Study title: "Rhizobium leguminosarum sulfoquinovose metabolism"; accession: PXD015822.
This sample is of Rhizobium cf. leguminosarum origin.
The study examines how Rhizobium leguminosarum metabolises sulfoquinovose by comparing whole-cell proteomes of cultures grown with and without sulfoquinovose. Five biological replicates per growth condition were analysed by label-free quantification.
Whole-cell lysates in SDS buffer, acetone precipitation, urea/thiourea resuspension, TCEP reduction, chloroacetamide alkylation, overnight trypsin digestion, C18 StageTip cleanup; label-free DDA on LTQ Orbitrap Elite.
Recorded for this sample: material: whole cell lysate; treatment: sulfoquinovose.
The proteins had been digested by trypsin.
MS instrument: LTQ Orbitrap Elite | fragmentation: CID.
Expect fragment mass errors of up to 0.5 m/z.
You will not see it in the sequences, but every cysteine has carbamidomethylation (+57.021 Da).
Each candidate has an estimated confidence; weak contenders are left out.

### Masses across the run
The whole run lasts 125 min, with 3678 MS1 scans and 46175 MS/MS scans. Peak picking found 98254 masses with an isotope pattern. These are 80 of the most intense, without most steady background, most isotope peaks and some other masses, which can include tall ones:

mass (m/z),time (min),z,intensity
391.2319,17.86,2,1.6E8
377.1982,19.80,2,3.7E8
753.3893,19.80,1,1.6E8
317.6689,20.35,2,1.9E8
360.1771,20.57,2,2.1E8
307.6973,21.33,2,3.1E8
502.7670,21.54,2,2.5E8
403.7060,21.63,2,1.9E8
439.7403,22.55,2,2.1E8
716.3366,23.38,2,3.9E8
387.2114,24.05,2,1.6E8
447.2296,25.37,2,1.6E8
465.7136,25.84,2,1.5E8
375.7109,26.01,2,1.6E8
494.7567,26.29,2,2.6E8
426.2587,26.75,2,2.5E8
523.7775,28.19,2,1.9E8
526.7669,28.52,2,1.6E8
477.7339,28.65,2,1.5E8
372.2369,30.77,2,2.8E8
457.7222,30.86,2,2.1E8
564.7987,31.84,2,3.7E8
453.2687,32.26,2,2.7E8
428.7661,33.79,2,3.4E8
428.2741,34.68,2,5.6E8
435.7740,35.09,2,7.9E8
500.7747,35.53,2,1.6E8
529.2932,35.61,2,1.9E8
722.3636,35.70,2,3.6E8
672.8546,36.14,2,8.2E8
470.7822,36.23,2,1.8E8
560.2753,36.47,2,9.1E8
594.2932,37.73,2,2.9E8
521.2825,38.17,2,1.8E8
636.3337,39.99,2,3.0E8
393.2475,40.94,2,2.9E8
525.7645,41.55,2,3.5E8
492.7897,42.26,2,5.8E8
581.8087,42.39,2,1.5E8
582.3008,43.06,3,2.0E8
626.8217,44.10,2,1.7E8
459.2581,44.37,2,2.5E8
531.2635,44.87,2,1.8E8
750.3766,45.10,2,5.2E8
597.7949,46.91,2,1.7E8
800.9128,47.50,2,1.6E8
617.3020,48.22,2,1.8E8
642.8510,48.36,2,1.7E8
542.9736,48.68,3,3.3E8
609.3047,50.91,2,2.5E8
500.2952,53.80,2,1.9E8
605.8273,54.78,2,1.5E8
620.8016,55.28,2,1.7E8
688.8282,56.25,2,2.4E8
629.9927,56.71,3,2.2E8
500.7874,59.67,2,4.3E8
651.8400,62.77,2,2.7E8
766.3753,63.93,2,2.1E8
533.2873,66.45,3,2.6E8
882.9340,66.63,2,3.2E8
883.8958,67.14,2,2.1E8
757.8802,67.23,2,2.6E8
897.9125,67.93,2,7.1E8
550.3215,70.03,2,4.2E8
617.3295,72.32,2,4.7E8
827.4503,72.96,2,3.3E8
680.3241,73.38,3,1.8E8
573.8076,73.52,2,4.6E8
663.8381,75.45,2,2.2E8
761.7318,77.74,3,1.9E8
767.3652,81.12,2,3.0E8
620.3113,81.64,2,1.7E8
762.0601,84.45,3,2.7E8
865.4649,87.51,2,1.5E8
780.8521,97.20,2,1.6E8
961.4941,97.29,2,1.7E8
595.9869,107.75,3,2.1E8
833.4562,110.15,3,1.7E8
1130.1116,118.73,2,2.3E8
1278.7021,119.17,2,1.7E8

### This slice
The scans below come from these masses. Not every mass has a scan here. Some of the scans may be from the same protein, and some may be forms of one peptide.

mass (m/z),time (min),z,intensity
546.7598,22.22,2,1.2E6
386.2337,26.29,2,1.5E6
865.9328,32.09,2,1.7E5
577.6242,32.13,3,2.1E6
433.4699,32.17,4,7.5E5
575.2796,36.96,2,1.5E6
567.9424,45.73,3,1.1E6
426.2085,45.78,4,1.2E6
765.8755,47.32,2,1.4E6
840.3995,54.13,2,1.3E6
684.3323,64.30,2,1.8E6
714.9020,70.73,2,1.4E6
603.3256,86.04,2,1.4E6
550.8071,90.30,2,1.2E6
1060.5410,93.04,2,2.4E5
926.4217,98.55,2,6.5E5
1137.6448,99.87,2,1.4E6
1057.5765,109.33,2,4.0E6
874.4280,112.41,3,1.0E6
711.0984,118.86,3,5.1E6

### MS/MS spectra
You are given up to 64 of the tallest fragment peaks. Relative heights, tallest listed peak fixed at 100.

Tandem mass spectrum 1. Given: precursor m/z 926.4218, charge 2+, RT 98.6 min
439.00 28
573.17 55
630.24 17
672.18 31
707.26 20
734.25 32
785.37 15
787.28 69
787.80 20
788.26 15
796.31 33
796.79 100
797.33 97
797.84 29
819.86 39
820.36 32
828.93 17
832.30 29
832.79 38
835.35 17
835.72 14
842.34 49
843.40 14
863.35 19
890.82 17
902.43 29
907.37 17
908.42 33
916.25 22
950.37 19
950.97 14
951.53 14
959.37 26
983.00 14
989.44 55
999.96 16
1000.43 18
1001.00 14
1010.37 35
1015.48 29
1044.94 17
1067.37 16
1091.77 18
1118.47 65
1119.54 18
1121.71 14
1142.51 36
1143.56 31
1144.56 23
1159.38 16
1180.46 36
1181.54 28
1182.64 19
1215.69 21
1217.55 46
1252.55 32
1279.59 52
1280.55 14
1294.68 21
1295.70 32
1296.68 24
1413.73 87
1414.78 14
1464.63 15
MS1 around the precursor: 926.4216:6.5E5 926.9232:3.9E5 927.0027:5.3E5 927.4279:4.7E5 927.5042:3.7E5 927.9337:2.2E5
Likeliest peptide: DYCPVVEFGLVGQTMH, 99%
Matched peaks: b3 = 439.00 | y5 = 573.17 | y6 = 672.18 | y13^2 = 707.26 | b6 = 734.25 | y7 = 785.37 | y14^2 = 787.28 | a7 = 835.35 | y8 = 842.34 | y8 isotope = 843.40 | b7 = 863.35 | y9 = 989.44 | b8 = 1010.37 | b9 = 1067.37 | y10 = 1118.47 | y10 isotope = 1119.54 | b10 = 1180.46 | b10 isotope = 1181.54 | y11 = 1217.55 | b11 = 1279.59 | b11 isotope = 1280.55 | y13 = 1413.73 | y13 isotope = 1414.78 | b13 = 1464.63

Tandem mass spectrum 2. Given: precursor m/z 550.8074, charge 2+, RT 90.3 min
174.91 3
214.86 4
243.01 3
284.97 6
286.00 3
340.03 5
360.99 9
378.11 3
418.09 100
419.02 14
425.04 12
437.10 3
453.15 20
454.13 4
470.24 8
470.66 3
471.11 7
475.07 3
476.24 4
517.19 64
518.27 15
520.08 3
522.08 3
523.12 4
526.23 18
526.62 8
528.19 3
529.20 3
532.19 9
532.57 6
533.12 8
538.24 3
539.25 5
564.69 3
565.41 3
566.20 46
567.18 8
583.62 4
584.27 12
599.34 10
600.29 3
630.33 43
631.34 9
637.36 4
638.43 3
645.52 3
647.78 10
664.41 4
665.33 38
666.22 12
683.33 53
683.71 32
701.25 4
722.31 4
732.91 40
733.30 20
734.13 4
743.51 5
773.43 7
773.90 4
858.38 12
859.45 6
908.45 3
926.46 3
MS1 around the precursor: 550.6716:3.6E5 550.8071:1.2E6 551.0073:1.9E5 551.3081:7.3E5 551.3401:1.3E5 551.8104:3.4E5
Likeliest peptide: ELDLLVGWR, 99%
Matched peaks: y1 = 174.91 | b2 = 243.01 | b3-18 = 340.03 | y2 = 360.99 | y3 = 418.09 | y3 isotope = 419.02 | b4-18 = 453.15 | b4-18 isotope = 454.13 | y4 = 517.19 | y4 isotope = 518.27 | b5-18 = 566.20 | b5-18 isotope = 567.18 | b5 = 584.27 | y5 = 630.33 | y5 isotope = 631.34 | b6-18 = 665.33 | b6-18 isotope = 666.22 | b6 = 683.33 | b7-18 = 722.31 | y6 = 743.51 | y7 = 858.38 | y7 isotope = 859.45 | b8-18 = 908.45 | b8 = 926.46

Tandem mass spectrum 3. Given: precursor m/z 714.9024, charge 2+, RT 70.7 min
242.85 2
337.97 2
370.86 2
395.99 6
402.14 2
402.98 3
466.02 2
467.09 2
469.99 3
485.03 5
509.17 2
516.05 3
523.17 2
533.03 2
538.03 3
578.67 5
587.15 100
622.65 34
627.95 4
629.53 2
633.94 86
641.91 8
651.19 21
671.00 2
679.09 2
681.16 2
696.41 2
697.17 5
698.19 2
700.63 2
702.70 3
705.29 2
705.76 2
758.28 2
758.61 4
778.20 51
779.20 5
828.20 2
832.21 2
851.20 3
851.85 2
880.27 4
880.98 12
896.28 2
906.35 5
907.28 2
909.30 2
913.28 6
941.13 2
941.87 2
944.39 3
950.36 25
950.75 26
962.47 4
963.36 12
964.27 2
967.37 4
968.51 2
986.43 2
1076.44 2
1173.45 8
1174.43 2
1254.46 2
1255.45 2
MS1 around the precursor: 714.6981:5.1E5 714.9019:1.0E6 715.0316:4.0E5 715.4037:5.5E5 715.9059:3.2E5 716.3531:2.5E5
Likeliest peptide: IAAPLGQPPVFYR, 99%
Matched peaks: y2 = 337.97 | b5 = 466.02 | y3 = 485.03 | b6 = 523.17 | y10^2 = 587.15 | y11^2 = 622.65 | b7 = 651.19 | y5 = 681.16 | precursor-18^2 = 705.76 | y6 = 778.20 | y6 isotope = 779.20 | y7 = 906.35 | y7 isotope = 907.28 | b10 = 944.39 | y8 = 963.36 | y8 isotope = 964.27 | y10 = 1173.45 | y10 isotope = 1174.43

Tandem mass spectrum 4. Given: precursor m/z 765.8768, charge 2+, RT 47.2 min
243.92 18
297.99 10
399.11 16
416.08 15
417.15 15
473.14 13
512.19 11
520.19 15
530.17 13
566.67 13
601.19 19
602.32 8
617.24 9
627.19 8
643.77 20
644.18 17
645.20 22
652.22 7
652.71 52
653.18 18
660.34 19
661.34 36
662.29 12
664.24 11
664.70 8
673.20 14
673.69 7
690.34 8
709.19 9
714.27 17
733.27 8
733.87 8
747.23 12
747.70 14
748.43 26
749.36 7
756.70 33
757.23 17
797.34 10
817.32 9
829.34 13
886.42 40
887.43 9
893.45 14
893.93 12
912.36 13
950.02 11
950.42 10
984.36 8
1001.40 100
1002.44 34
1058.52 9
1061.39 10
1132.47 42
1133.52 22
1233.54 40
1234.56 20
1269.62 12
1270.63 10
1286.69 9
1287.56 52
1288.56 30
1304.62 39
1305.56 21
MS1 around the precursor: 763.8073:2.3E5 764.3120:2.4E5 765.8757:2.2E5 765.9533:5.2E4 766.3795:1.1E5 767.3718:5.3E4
Likeliest peptide: LIATMDGDLQNDPK, 99%
Matched peaks: y2 = 243.92 | b3 = 297.99 | b4 = 399.11 | y4 = 473.14 | b5-18 = 512.19 | b5 = 530.17 | y10^2 = 566.67 | y5 = 601.19 | y5 isotope = 602.32 | a6 or y11^2 = 617.24 | b6-18 = 627.19 | b6 = 645.20 | y12^2 = 652.71 | y13^2 = 709.19 | y6 = 714.27 | precursor-18^2 = 756.70 | b8 = 817.32 | y7 = 829.34 | y8 = 886.42 | y8 isotope = 887.43 | b9-18 = 912.36 | y9-17 = 984.36 | y9 = 1001.40 | y9 isotope = 1002.44 | b10 = 1058.52 | y10 = 1132.47 | y10 isotope = 1133.52 | y11 = 1233.54 | y11 isotope = 1234.56 | b12-18 = 1269.62 | b12-18 isotope = 1270.63 | b12 = 1287.56 | b12 isotope = 1288.56 | y12 = 1304.62 | y12 isotope = 1305.56

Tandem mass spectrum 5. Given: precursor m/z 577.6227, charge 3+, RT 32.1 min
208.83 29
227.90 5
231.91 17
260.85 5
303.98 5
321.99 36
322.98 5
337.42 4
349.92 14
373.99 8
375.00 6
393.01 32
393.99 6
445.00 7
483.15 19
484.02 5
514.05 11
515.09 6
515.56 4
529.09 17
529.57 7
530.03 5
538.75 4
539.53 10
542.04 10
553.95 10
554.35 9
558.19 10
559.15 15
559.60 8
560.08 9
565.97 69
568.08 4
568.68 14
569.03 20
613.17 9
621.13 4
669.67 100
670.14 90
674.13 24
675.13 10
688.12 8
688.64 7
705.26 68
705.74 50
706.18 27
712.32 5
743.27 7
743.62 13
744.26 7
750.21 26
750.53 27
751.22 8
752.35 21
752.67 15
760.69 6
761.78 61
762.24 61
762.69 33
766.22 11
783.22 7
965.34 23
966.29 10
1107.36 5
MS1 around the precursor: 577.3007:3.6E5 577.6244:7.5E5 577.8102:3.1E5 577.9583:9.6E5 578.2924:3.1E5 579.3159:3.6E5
Likeliest peptide: AHLAPYLPGHPETDGR, 99%
Matched peaks: b2 = 208.83 | y2 = 231.91 | b3-18 = 303.98 | b3 = 321.99 | y6^2 = 337.42 | b4 = 393.01 | b4 isotope = 393.99 | y9^2 = 483.15 | b10^2 = 529.09 | y10^2 = 539.53 | y15^3 = 553.95 | y5-18 = 559.15 | b11-18^2 = 568.68 | y11^2 = 621.13 | y12^2 = 669.67 | y6 = 674.13 | y6 isotope = 675.13 | y13^2 = 705.26 | b14^2 = 750.53 | y14-18^2 = 752.67 | y14^2 = 761.78 | b7 = 766.22 | y9 = 965.34 | y9 isotope = 966.29

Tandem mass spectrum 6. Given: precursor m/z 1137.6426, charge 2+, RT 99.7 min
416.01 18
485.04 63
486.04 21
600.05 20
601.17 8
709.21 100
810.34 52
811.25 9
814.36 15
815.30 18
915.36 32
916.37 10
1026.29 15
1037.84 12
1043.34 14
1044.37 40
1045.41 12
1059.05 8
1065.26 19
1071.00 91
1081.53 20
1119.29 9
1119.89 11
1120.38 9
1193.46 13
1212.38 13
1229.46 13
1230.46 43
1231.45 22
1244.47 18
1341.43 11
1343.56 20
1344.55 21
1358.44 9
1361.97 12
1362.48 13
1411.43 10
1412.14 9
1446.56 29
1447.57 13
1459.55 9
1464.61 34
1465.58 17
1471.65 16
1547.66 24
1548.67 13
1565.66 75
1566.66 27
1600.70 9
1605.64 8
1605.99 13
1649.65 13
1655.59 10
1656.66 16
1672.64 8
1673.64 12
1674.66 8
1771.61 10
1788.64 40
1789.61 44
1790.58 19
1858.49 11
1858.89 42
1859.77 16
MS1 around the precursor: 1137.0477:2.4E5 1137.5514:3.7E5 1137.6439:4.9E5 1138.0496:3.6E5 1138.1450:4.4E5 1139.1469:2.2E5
Likeliest peptide: VLVSLIGQGYYGTITPPVIQR, 90%
Matched peaks: y3 = 416.01 | y6 = 709.21 | y7 or b8 = 810.34 | y10 = 1081.53 | b11 = 1193.46 | y11 = 1244.47 | b14-18 or y13-18 = 1446.56 | y13 = 1464.61 | y13 isotope = 1465.58 | b15-18 = 1547.66 | b15 = 1565.66 | b15 isotope = 1566.66 | y15 = 1649.65 | b18 = 1858.89 | b18 isotope = 1859.77

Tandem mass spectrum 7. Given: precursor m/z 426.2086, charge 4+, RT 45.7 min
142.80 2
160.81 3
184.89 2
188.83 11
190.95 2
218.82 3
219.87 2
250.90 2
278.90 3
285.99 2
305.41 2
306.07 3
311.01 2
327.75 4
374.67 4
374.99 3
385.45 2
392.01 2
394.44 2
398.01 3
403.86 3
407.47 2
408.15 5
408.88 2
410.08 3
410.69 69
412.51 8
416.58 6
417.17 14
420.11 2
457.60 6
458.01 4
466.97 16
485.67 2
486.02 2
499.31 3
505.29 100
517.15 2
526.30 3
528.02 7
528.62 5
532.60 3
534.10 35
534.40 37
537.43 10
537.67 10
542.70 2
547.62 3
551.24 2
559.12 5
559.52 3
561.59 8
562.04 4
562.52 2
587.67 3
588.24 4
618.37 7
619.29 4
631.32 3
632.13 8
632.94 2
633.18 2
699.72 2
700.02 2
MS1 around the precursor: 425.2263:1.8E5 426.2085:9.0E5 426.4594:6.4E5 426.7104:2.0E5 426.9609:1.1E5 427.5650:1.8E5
Likeliest peptide: TSDYLAHPIFHMNR, 95%
Matched peaks: y10^3 = 412.51 | y3 = 420.11 | y11^3 or b4 = 466.97 | y12^3 = 505.29 | y13^3 = 534.40

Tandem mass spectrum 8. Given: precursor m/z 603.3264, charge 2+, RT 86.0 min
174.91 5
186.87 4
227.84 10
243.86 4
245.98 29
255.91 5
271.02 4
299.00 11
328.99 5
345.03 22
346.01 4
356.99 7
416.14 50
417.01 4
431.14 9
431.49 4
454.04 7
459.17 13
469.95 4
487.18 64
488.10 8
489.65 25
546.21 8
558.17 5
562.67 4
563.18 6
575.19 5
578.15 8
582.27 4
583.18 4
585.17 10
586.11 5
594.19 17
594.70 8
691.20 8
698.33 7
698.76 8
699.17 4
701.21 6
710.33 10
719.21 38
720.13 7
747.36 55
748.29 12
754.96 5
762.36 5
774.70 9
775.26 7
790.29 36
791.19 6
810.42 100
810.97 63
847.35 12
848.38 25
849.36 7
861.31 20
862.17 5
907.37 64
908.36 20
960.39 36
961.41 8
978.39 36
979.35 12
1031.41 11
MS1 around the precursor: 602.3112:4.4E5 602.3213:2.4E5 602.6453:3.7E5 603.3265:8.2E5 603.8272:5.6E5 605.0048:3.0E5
Likeliest peptide: GGIACFIAAVAR, 99%
Matched peaks: y1 = 174.91 | y2 = 245.98 | a4 = 271.02 | b4 = 299.00 | y3 = 345.03 | y4 = 416.14 | y4 isotope = 417.01 | a5 = 431.14 | b5 = 459.17 | y5 = 487.18 | y5 isotope = 488.10 | y9^2 = 489.65 | y10^2 = 546.21 | a6 = 578.15 | y6-18 = 582.27 | precursor-18^2 = 594.19 | a7 = 691.20 | b7-18 = 701.21 | b7 = 719.21 | b7 isotope = 720.13 | y7 = 747.36 | y7 isotope = 748.29 | a8 = 762.36 | b8 = 790.29 | b8 isotope = 791.19 | b9 = 861.31 | b9 isotope = 862.17 | y8 = 907.37 | y8 isotope = 908.36 | b10 = 960.39 | y9 = 978.39 | y9 isotope = 979.35 | b11 = 1031.41

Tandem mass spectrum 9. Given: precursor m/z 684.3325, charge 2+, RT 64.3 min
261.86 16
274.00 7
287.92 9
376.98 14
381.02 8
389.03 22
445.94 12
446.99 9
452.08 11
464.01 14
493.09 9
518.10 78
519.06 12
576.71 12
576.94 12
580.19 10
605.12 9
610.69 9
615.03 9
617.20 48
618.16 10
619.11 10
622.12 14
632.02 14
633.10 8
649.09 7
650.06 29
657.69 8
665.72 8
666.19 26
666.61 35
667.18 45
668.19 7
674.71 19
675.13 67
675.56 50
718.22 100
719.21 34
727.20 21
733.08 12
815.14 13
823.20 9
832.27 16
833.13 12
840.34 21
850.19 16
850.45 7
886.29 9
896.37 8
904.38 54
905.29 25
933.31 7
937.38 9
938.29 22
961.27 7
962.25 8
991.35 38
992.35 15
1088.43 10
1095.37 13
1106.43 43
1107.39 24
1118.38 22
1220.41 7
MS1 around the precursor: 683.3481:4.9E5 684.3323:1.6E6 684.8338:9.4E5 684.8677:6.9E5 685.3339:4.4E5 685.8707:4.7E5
Likeliest peptide: FNDSWTVETLR, 99%
Matched peaks: b2 = 261.86 | y2 = 287.92 | b3 = 376.98 | y3 = 389.03 | b4-18 = 445.94 | b4 = 464.01 | y4 = 518.10 | y4 isotope = 519.06 | y10^2 = 610.69 | y5 = 617.20 | y5 isotope = 618.16 | a5 = 622.12 | b5-18 = 632.02 | b5 = 650.06 | precursor-18^2 = 675.13 | y6 = 718.22 | y6 isotope = 719.21 | b6-18 = 733.08 | b7-18 = 832.27 | b7 = 850.19 | y7-18 = 886.29 | y7 = 904.38 | y7 isotope = 905.29 | b8-18 = 961.27 | b8-17 = 962.25 | y8 = 991.35 | y8 isotope = 992.35 | y9 = 1106.43 | y9 isotope = 1107.39 | y10 = 1220.41

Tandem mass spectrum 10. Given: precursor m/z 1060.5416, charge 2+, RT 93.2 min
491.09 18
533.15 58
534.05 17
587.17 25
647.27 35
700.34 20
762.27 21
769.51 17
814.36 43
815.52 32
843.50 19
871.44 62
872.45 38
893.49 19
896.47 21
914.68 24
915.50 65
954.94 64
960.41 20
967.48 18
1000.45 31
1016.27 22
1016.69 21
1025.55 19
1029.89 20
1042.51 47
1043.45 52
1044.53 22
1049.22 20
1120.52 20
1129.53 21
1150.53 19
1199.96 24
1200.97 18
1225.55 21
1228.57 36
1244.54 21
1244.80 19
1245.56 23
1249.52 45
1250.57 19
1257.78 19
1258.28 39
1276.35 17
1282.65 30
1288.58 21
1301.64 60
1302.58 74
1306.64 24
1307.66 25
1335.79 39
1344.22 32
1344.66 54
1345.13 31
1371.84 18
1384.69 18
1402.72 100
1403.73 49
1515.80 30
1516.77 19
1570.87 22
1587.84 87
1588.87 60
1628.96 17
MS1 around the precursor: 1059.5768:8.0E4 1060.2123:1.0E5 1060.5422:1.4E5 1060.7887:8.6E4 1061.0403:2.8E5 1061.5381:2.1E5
Likeliest peptide: GSISFLITGDEEGPAIN[+0.9840]GTIK, 90%
Matched peaks: y5 = 533.15 | y5 isotope = 534.05 | b6-18 = 587.17 | b7-18 or y7-17 = 700.34 | y8 = 814.36 | y9 = 871.44 | y9 isotope = 872.45 | y10 = 1000.45 | b11 = 1120.52 | y11 = 1129.53 | y12 = 1244.54 | b12 = 1249.52 | b12 isotope = 1250.57 | b13-18 = 1288.58 | y13 = 1301.64 | b13 = 1306.64 | y14-18 = 1384.69 | y14 = 1402.72 | y15 = 1515.80 | y15 isotope = 1516.77 | b16 = 1587.84 | b16 isotope = 1588.87 | y16 = 1628.96

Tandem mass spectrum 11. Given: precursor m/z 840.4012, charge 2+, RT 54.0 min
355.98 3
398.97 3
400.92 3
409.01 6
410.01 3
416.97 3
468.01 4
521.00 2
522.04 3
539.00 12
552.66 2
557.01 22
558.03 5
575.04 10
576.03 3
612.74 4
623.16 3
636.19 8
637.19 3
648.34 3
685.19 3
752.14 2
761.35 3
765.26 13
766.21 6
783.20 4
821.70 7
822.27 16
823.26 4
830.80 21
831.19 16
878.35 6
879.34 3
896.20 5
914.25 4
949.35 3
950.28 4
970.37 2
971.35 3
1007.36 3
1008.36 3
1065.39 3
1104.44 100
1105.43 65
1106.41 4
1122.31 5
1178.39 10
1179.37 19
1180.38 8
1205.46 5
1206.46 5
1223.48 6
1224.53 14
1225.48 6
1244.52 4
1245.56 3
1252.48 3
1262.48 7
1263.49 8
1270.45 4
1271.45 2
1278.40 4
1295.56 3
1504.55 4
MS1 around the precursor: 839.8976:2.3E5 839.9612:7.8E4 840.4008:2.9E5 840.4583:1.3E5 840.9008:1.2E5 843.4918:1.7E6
Likeliest peptide: ASEEGTPEIENLYAR picked at isotope +1, 99%
Matched peaks: b4-18 = 398.97 | y3 = 409.01 | b4 = 416.97 | y9^2 = 552.66 | b6-18 = 557.01 | b6 = 575.04 | b6 isotope = 576.03 | y5 = 636.19 | y5 isotope = 637.19 | y6 = 765.26 | y6 isotope = 766.21 | b8-18 = 783.20 | precursor-18^2 = 830.80 | y7 = 878.35 | y7 isotope = 879.34 | b9-18 = 896.20 | b9 = 914.25 | y8 = 1007.36 | y9 = 1104.44 | y9 isotope = 1105.43 | y10 = 1205.46 | y10 isotope = 1206.46 | y11-18 = 1244.52 | b12-18 = 1252.48 | y11 = 1262.48 | b12 = 1270.45 | b12 isotope = 1271.45 | b14 = 1504.55

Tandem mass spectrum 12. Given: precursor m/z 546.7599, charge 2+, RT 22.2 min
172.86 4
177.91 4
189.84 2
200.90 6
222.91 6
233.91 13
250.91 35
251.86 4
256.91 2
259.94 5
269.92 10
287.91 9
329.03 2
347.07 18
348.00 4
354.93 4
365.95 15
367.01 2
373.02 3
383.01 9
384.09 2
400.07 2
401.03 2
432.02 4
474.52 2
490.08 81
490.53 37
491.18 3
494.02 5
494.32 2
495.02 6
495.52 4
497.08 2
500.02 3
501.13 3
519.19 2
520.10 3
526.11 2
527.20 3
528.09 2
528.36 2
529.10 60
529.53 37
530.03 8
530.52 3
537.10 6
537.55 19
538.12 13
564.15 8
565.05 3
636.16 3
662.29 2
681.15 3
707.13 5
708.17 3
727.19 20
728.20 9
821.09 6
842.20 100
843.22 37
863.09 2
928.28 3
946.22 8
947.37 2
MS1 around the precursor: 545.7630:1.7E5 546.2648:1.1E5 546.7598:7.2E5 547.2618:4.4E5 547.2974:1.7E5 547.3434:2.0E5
Likeliest peptide: LHDYGCSLK, 99%
Matched peaks: a2 = 222.91 | b2 = 250.91 | y2 = 259.94 | y3-18 = 329.03 | y3 = 347.07 | b3 = 365.95 | b3 isotope = 367.01 | y8^2 = 490.08 | a4 = 501.13 | b4 = 529.10 | precursor-18^2 = 537.55 | y5 = 564.15 | y5 isotope = 565.05 | y6 = 727.19 | y6 isotope = 728.20 | y7 = 842.20 | y7 isotope = 843.22 | b8-18 = 928.28 | b8 = 946.22 | b8 isotope = 947.37

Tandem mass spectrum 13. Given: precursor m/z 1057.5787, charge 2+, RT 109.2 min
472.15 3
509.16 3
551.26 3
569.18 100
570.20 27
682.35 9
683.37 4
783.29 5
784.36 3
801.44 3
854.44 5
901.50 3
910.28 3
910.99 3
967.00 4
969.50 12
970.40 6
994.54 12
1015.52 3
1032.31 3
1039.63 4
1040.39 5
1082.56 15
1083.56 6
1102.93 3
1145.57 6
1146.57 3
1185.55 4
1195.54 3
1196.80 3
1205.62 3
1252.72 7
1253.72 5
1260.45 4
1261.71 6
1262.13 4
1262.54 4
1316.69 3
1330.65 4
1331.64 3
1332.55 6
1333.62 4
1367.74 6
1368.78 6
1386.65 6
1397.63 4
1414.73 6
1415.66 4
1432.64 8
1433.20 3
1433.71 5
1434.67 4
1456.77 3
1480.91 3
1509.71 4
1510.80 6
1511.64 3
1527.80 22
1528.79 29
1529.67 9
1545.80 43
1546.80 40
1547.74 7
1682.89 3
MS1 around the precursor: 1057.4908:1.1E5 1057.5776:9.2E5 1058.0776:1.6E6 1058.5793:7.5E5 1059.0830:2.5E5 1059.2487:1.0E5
Likeliest peptide: VIGYNSLDGLIDATLPPSIR, 99%
Matched peaks: y4 = 472.15 | y5-18 = 551.26 | y5 = 569.18 | y5 isotope = 570.20 | y6 = 682.35 | y6 isotope = 683.37 | y7 = 783.29 | y8 = 854.44 | b9-18 = 901.50 | y9 = 969.50 | y9 isotope = 970.40 | b10-17 = 1015.52 | y10 = 1082.56 | y10 isotope = 1083.56 | b11 = 1145.57 | b11 isotope = 1146.57 | y12 = 1252.72 | y12 isotope = 1253.72 | b13 = 1331.64 | y13 = 1367.74 | y13 isotope = 1368.78 | b14-18 = 1414.73 | b14 = 1432.64 | y14 = 1480.91 | b15-18 = 1527.80 | b15-17 = 1528.79 | b15-17 isotope = 1529.67 | b15 = 1545.80 | b15 isotope = 1546.80

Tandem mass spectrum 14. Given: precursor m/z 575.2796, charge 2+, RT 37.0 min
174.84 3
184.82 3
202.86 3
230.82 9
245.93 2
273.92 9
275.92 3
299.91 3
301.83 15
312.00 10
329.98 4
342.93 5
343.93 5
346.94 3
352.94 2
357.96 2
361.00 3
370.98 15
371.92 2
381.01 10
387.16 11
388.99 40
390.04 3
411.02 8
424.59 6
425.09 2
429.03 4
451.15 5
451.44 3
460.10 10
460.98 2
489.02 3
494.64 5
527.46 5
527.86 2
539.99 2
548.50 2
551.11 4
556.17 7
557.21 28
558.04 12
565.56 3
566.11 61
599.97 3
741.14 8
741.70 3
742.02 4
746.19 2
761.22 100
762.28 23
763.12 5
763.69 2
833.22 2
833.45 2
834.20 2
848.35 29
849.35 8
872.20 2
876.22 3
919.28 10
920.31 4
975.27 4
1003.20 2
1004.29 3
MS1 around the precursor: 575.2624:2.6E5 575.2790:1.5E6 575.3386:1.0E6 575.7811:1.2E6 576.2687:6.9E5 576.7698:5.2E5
Likeliest peptide: DDASPNYIVR, 99%
Matched peaks: y1 = 174.84 | a2 = 202.86 | b2 = 230.82 | y2 or a3 = 273.92 | b3 = 301.83 | a4 = 361.00 | b4-18 = 370.98 | b4-18 isotope = 371.92 | y6^2 = 381.01 | y3 = 387.16 | b4 = 388.99 | b4 isotope = 390.04 | y8^2 = 460.10 | precursor-18^2 = 566.11 | b6 = 599.97 | b7-17 = 746.19 | y6 = 761.22 | y6 isotope = 762.28 | y7 = 848.35 | y7 isotope = 849.35 | b8 = 876.22 | y8 = 919.28 | y8 isotope = 920.31 | b9 = 975.27

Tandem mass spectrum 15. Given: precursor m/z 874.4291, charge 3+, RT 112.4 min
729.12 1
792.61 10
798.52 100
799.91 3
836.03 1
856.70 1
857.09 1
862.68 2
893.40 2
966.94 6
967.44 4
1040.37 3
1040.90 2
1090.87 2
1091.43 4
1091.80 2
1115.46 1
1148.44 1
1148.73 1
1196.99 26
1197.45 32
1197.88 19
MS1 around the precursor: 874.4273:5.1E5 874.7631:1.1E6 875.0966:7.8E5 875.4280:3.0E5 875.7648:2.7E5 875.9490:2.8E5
Likeliest peptide: VEPDTFFDTITVDVGHMQGLIMR, 90%
Matched peaks: y21-18^3 = 792.61 | y21^3 = 798.52 | y16^2 = 893.40 | y17^2 = 966.94 | y18^2 = 1040.37 | y19^2 = 1091.43 | y21^2 = 1197.45

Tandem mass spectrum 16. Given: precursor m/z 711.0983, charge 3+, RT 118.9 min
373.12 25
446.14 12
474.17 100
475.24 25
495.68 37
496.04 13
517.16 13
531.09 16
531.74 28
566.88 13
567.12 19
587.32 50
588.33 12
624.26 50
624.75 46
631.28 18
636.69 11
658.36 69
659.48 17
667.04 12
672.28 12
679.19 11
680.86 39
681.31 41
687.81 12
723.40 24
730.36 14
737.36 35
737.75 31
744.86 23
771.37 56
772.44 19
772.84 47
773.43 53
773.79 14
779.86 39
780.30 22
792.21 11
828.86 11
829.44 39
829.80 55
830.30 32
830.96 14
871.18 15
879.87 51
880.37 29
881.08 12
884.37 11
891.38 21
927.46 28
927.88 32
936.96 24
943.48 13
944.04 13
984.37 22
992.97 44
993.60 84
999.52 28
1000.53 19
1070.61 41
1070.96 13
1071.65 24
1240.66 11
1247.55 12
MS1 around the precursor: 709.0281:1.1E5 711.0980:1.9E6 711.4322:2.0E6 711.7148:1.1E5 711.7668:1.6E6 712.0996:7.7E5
Likeliest peptide: LHQTGAIAVVAADILALTLLK, 45% / LHQAGAISIVAADILALTLLK, 30% / LHQSGAIAIVAADILALTLLK, 25%
The evidence is split between these peptides.
Matched peaks for the leading candidate: y3 = 373.12 | b9^2 = 446.14 | y4 = 474.17 | y4 isotope = 475.24 | b10^2 = 495.68 | b11^2 = 531.74 | b12^2 = 566.88 | y5 = 587.32 | y5 isotope = 588.33 | b13^2 = 624.26 | y6 = 658.36 | y6 isotope = 659.48 | b14^2 = 681.31 | b15^2 = 737.36 | y7 = 771.37 | y7 isotope = 772.44 | b16^2 = 773.43 | b8 = 792.21 | b17^2 = 829.80 | b18^2 = 879.87 | b9 = 891.38 | b19-18^2 = 927.46 | b19^2 = 936.96 | b20^2 = 992.97 | y9 = 999.52 | y9 isotope = 1000.53 | y10 = 1070.61 | y12 = 1240.66 | b13 = 1247.55

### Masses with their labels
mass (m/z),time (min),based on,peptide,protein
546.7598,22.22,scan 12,LHDYGCSLK,Glycosyltransferase (A0ABD7PPK5)
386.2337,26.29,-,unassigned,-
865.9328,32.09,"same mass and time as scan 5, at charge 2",AHLAPYLPGHPETDGR,a variant or close relative of gcvP
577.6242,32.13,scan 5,AHLAPYLPGHPETDGR,a variant or close relative of gcvP
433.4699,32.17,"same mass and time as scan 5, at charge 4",AHLAPYLPGHPETDGR,a variant or close relative of gcvP
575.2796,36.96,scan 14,DDASPNYIVR,Glycosyltransferase (A0ABD7PPK5)
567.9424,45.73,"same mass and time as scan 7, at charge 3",TSDYLAHPIFHMNR,a variant or close relative of gcvP
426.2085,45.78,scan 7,TSDYLAHPIFHMNR,a variant or close relative of gcvP
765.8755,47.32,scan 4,LIATMDGDLQNDPK,Glycosyltransferase (A0ABD7PPK5)
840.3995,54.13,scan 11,ASEEGTPEIENLYAR picked at isotope +1,a variant or close relative of dapE
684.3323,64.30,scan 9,FNDSWTVETLR,a variant or close relative of dapE
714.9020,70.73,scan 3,IAAPLGQPPVFYR,Alpha-glucosidase (A0A154IQU6)
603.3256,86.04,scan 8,GGIACFIAAVAR,dapE
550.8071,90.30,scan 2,ELDLLVGWR,Glycosyltransferase (A0ABD7PPK5)
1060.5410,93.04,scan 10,GSISFLITGDEEGPAIN[+0.9840]GTIK,dapE
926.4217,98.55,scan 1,DYCPVVEFGLVGQTMH,dapE
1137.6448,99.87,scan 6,VLVSLIGQGYYGTITPPVIQR,a variant or close relative of gcvP
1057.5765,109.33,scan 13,VIGYNSLDGLIDATLPPSIR,a variant or close relative of gcvP
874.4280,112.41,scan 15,VEPDTFFDTITVDVGHMQGLIMR,a variant or close relative of gcvP
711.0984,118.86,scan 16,LHQTGAIAVVAADILALTLLK (only a guess),"a variant or close relative of gcvP, if the peptide is right"

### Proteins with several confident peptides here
- Scans 1, 8, 9, 10 and 11: 5 peptides of Succinyl-diaminopimelate desuccinylase (dapE, B5ZN23, Rhizobium leguminosarum) or of its close relatives.
- Scans 2, 4, 12 and 14: 4 peptides of Glycosyltransferase (ELI19_05675, A0ABD7PPK5, Rhizobium leguminosarum). These scans cover residues 105-118, 131-139, 168-176 and 320-329 of its 338 residues.
- Scans 5, 6, 7, 13 and 15: 5 peptides of Glycine dehydrogenase (decarboxylating) (gcvP, B5ZQP8, Rhizobium leguminosarum) or of its close relatives. Scan 16 may belong here too.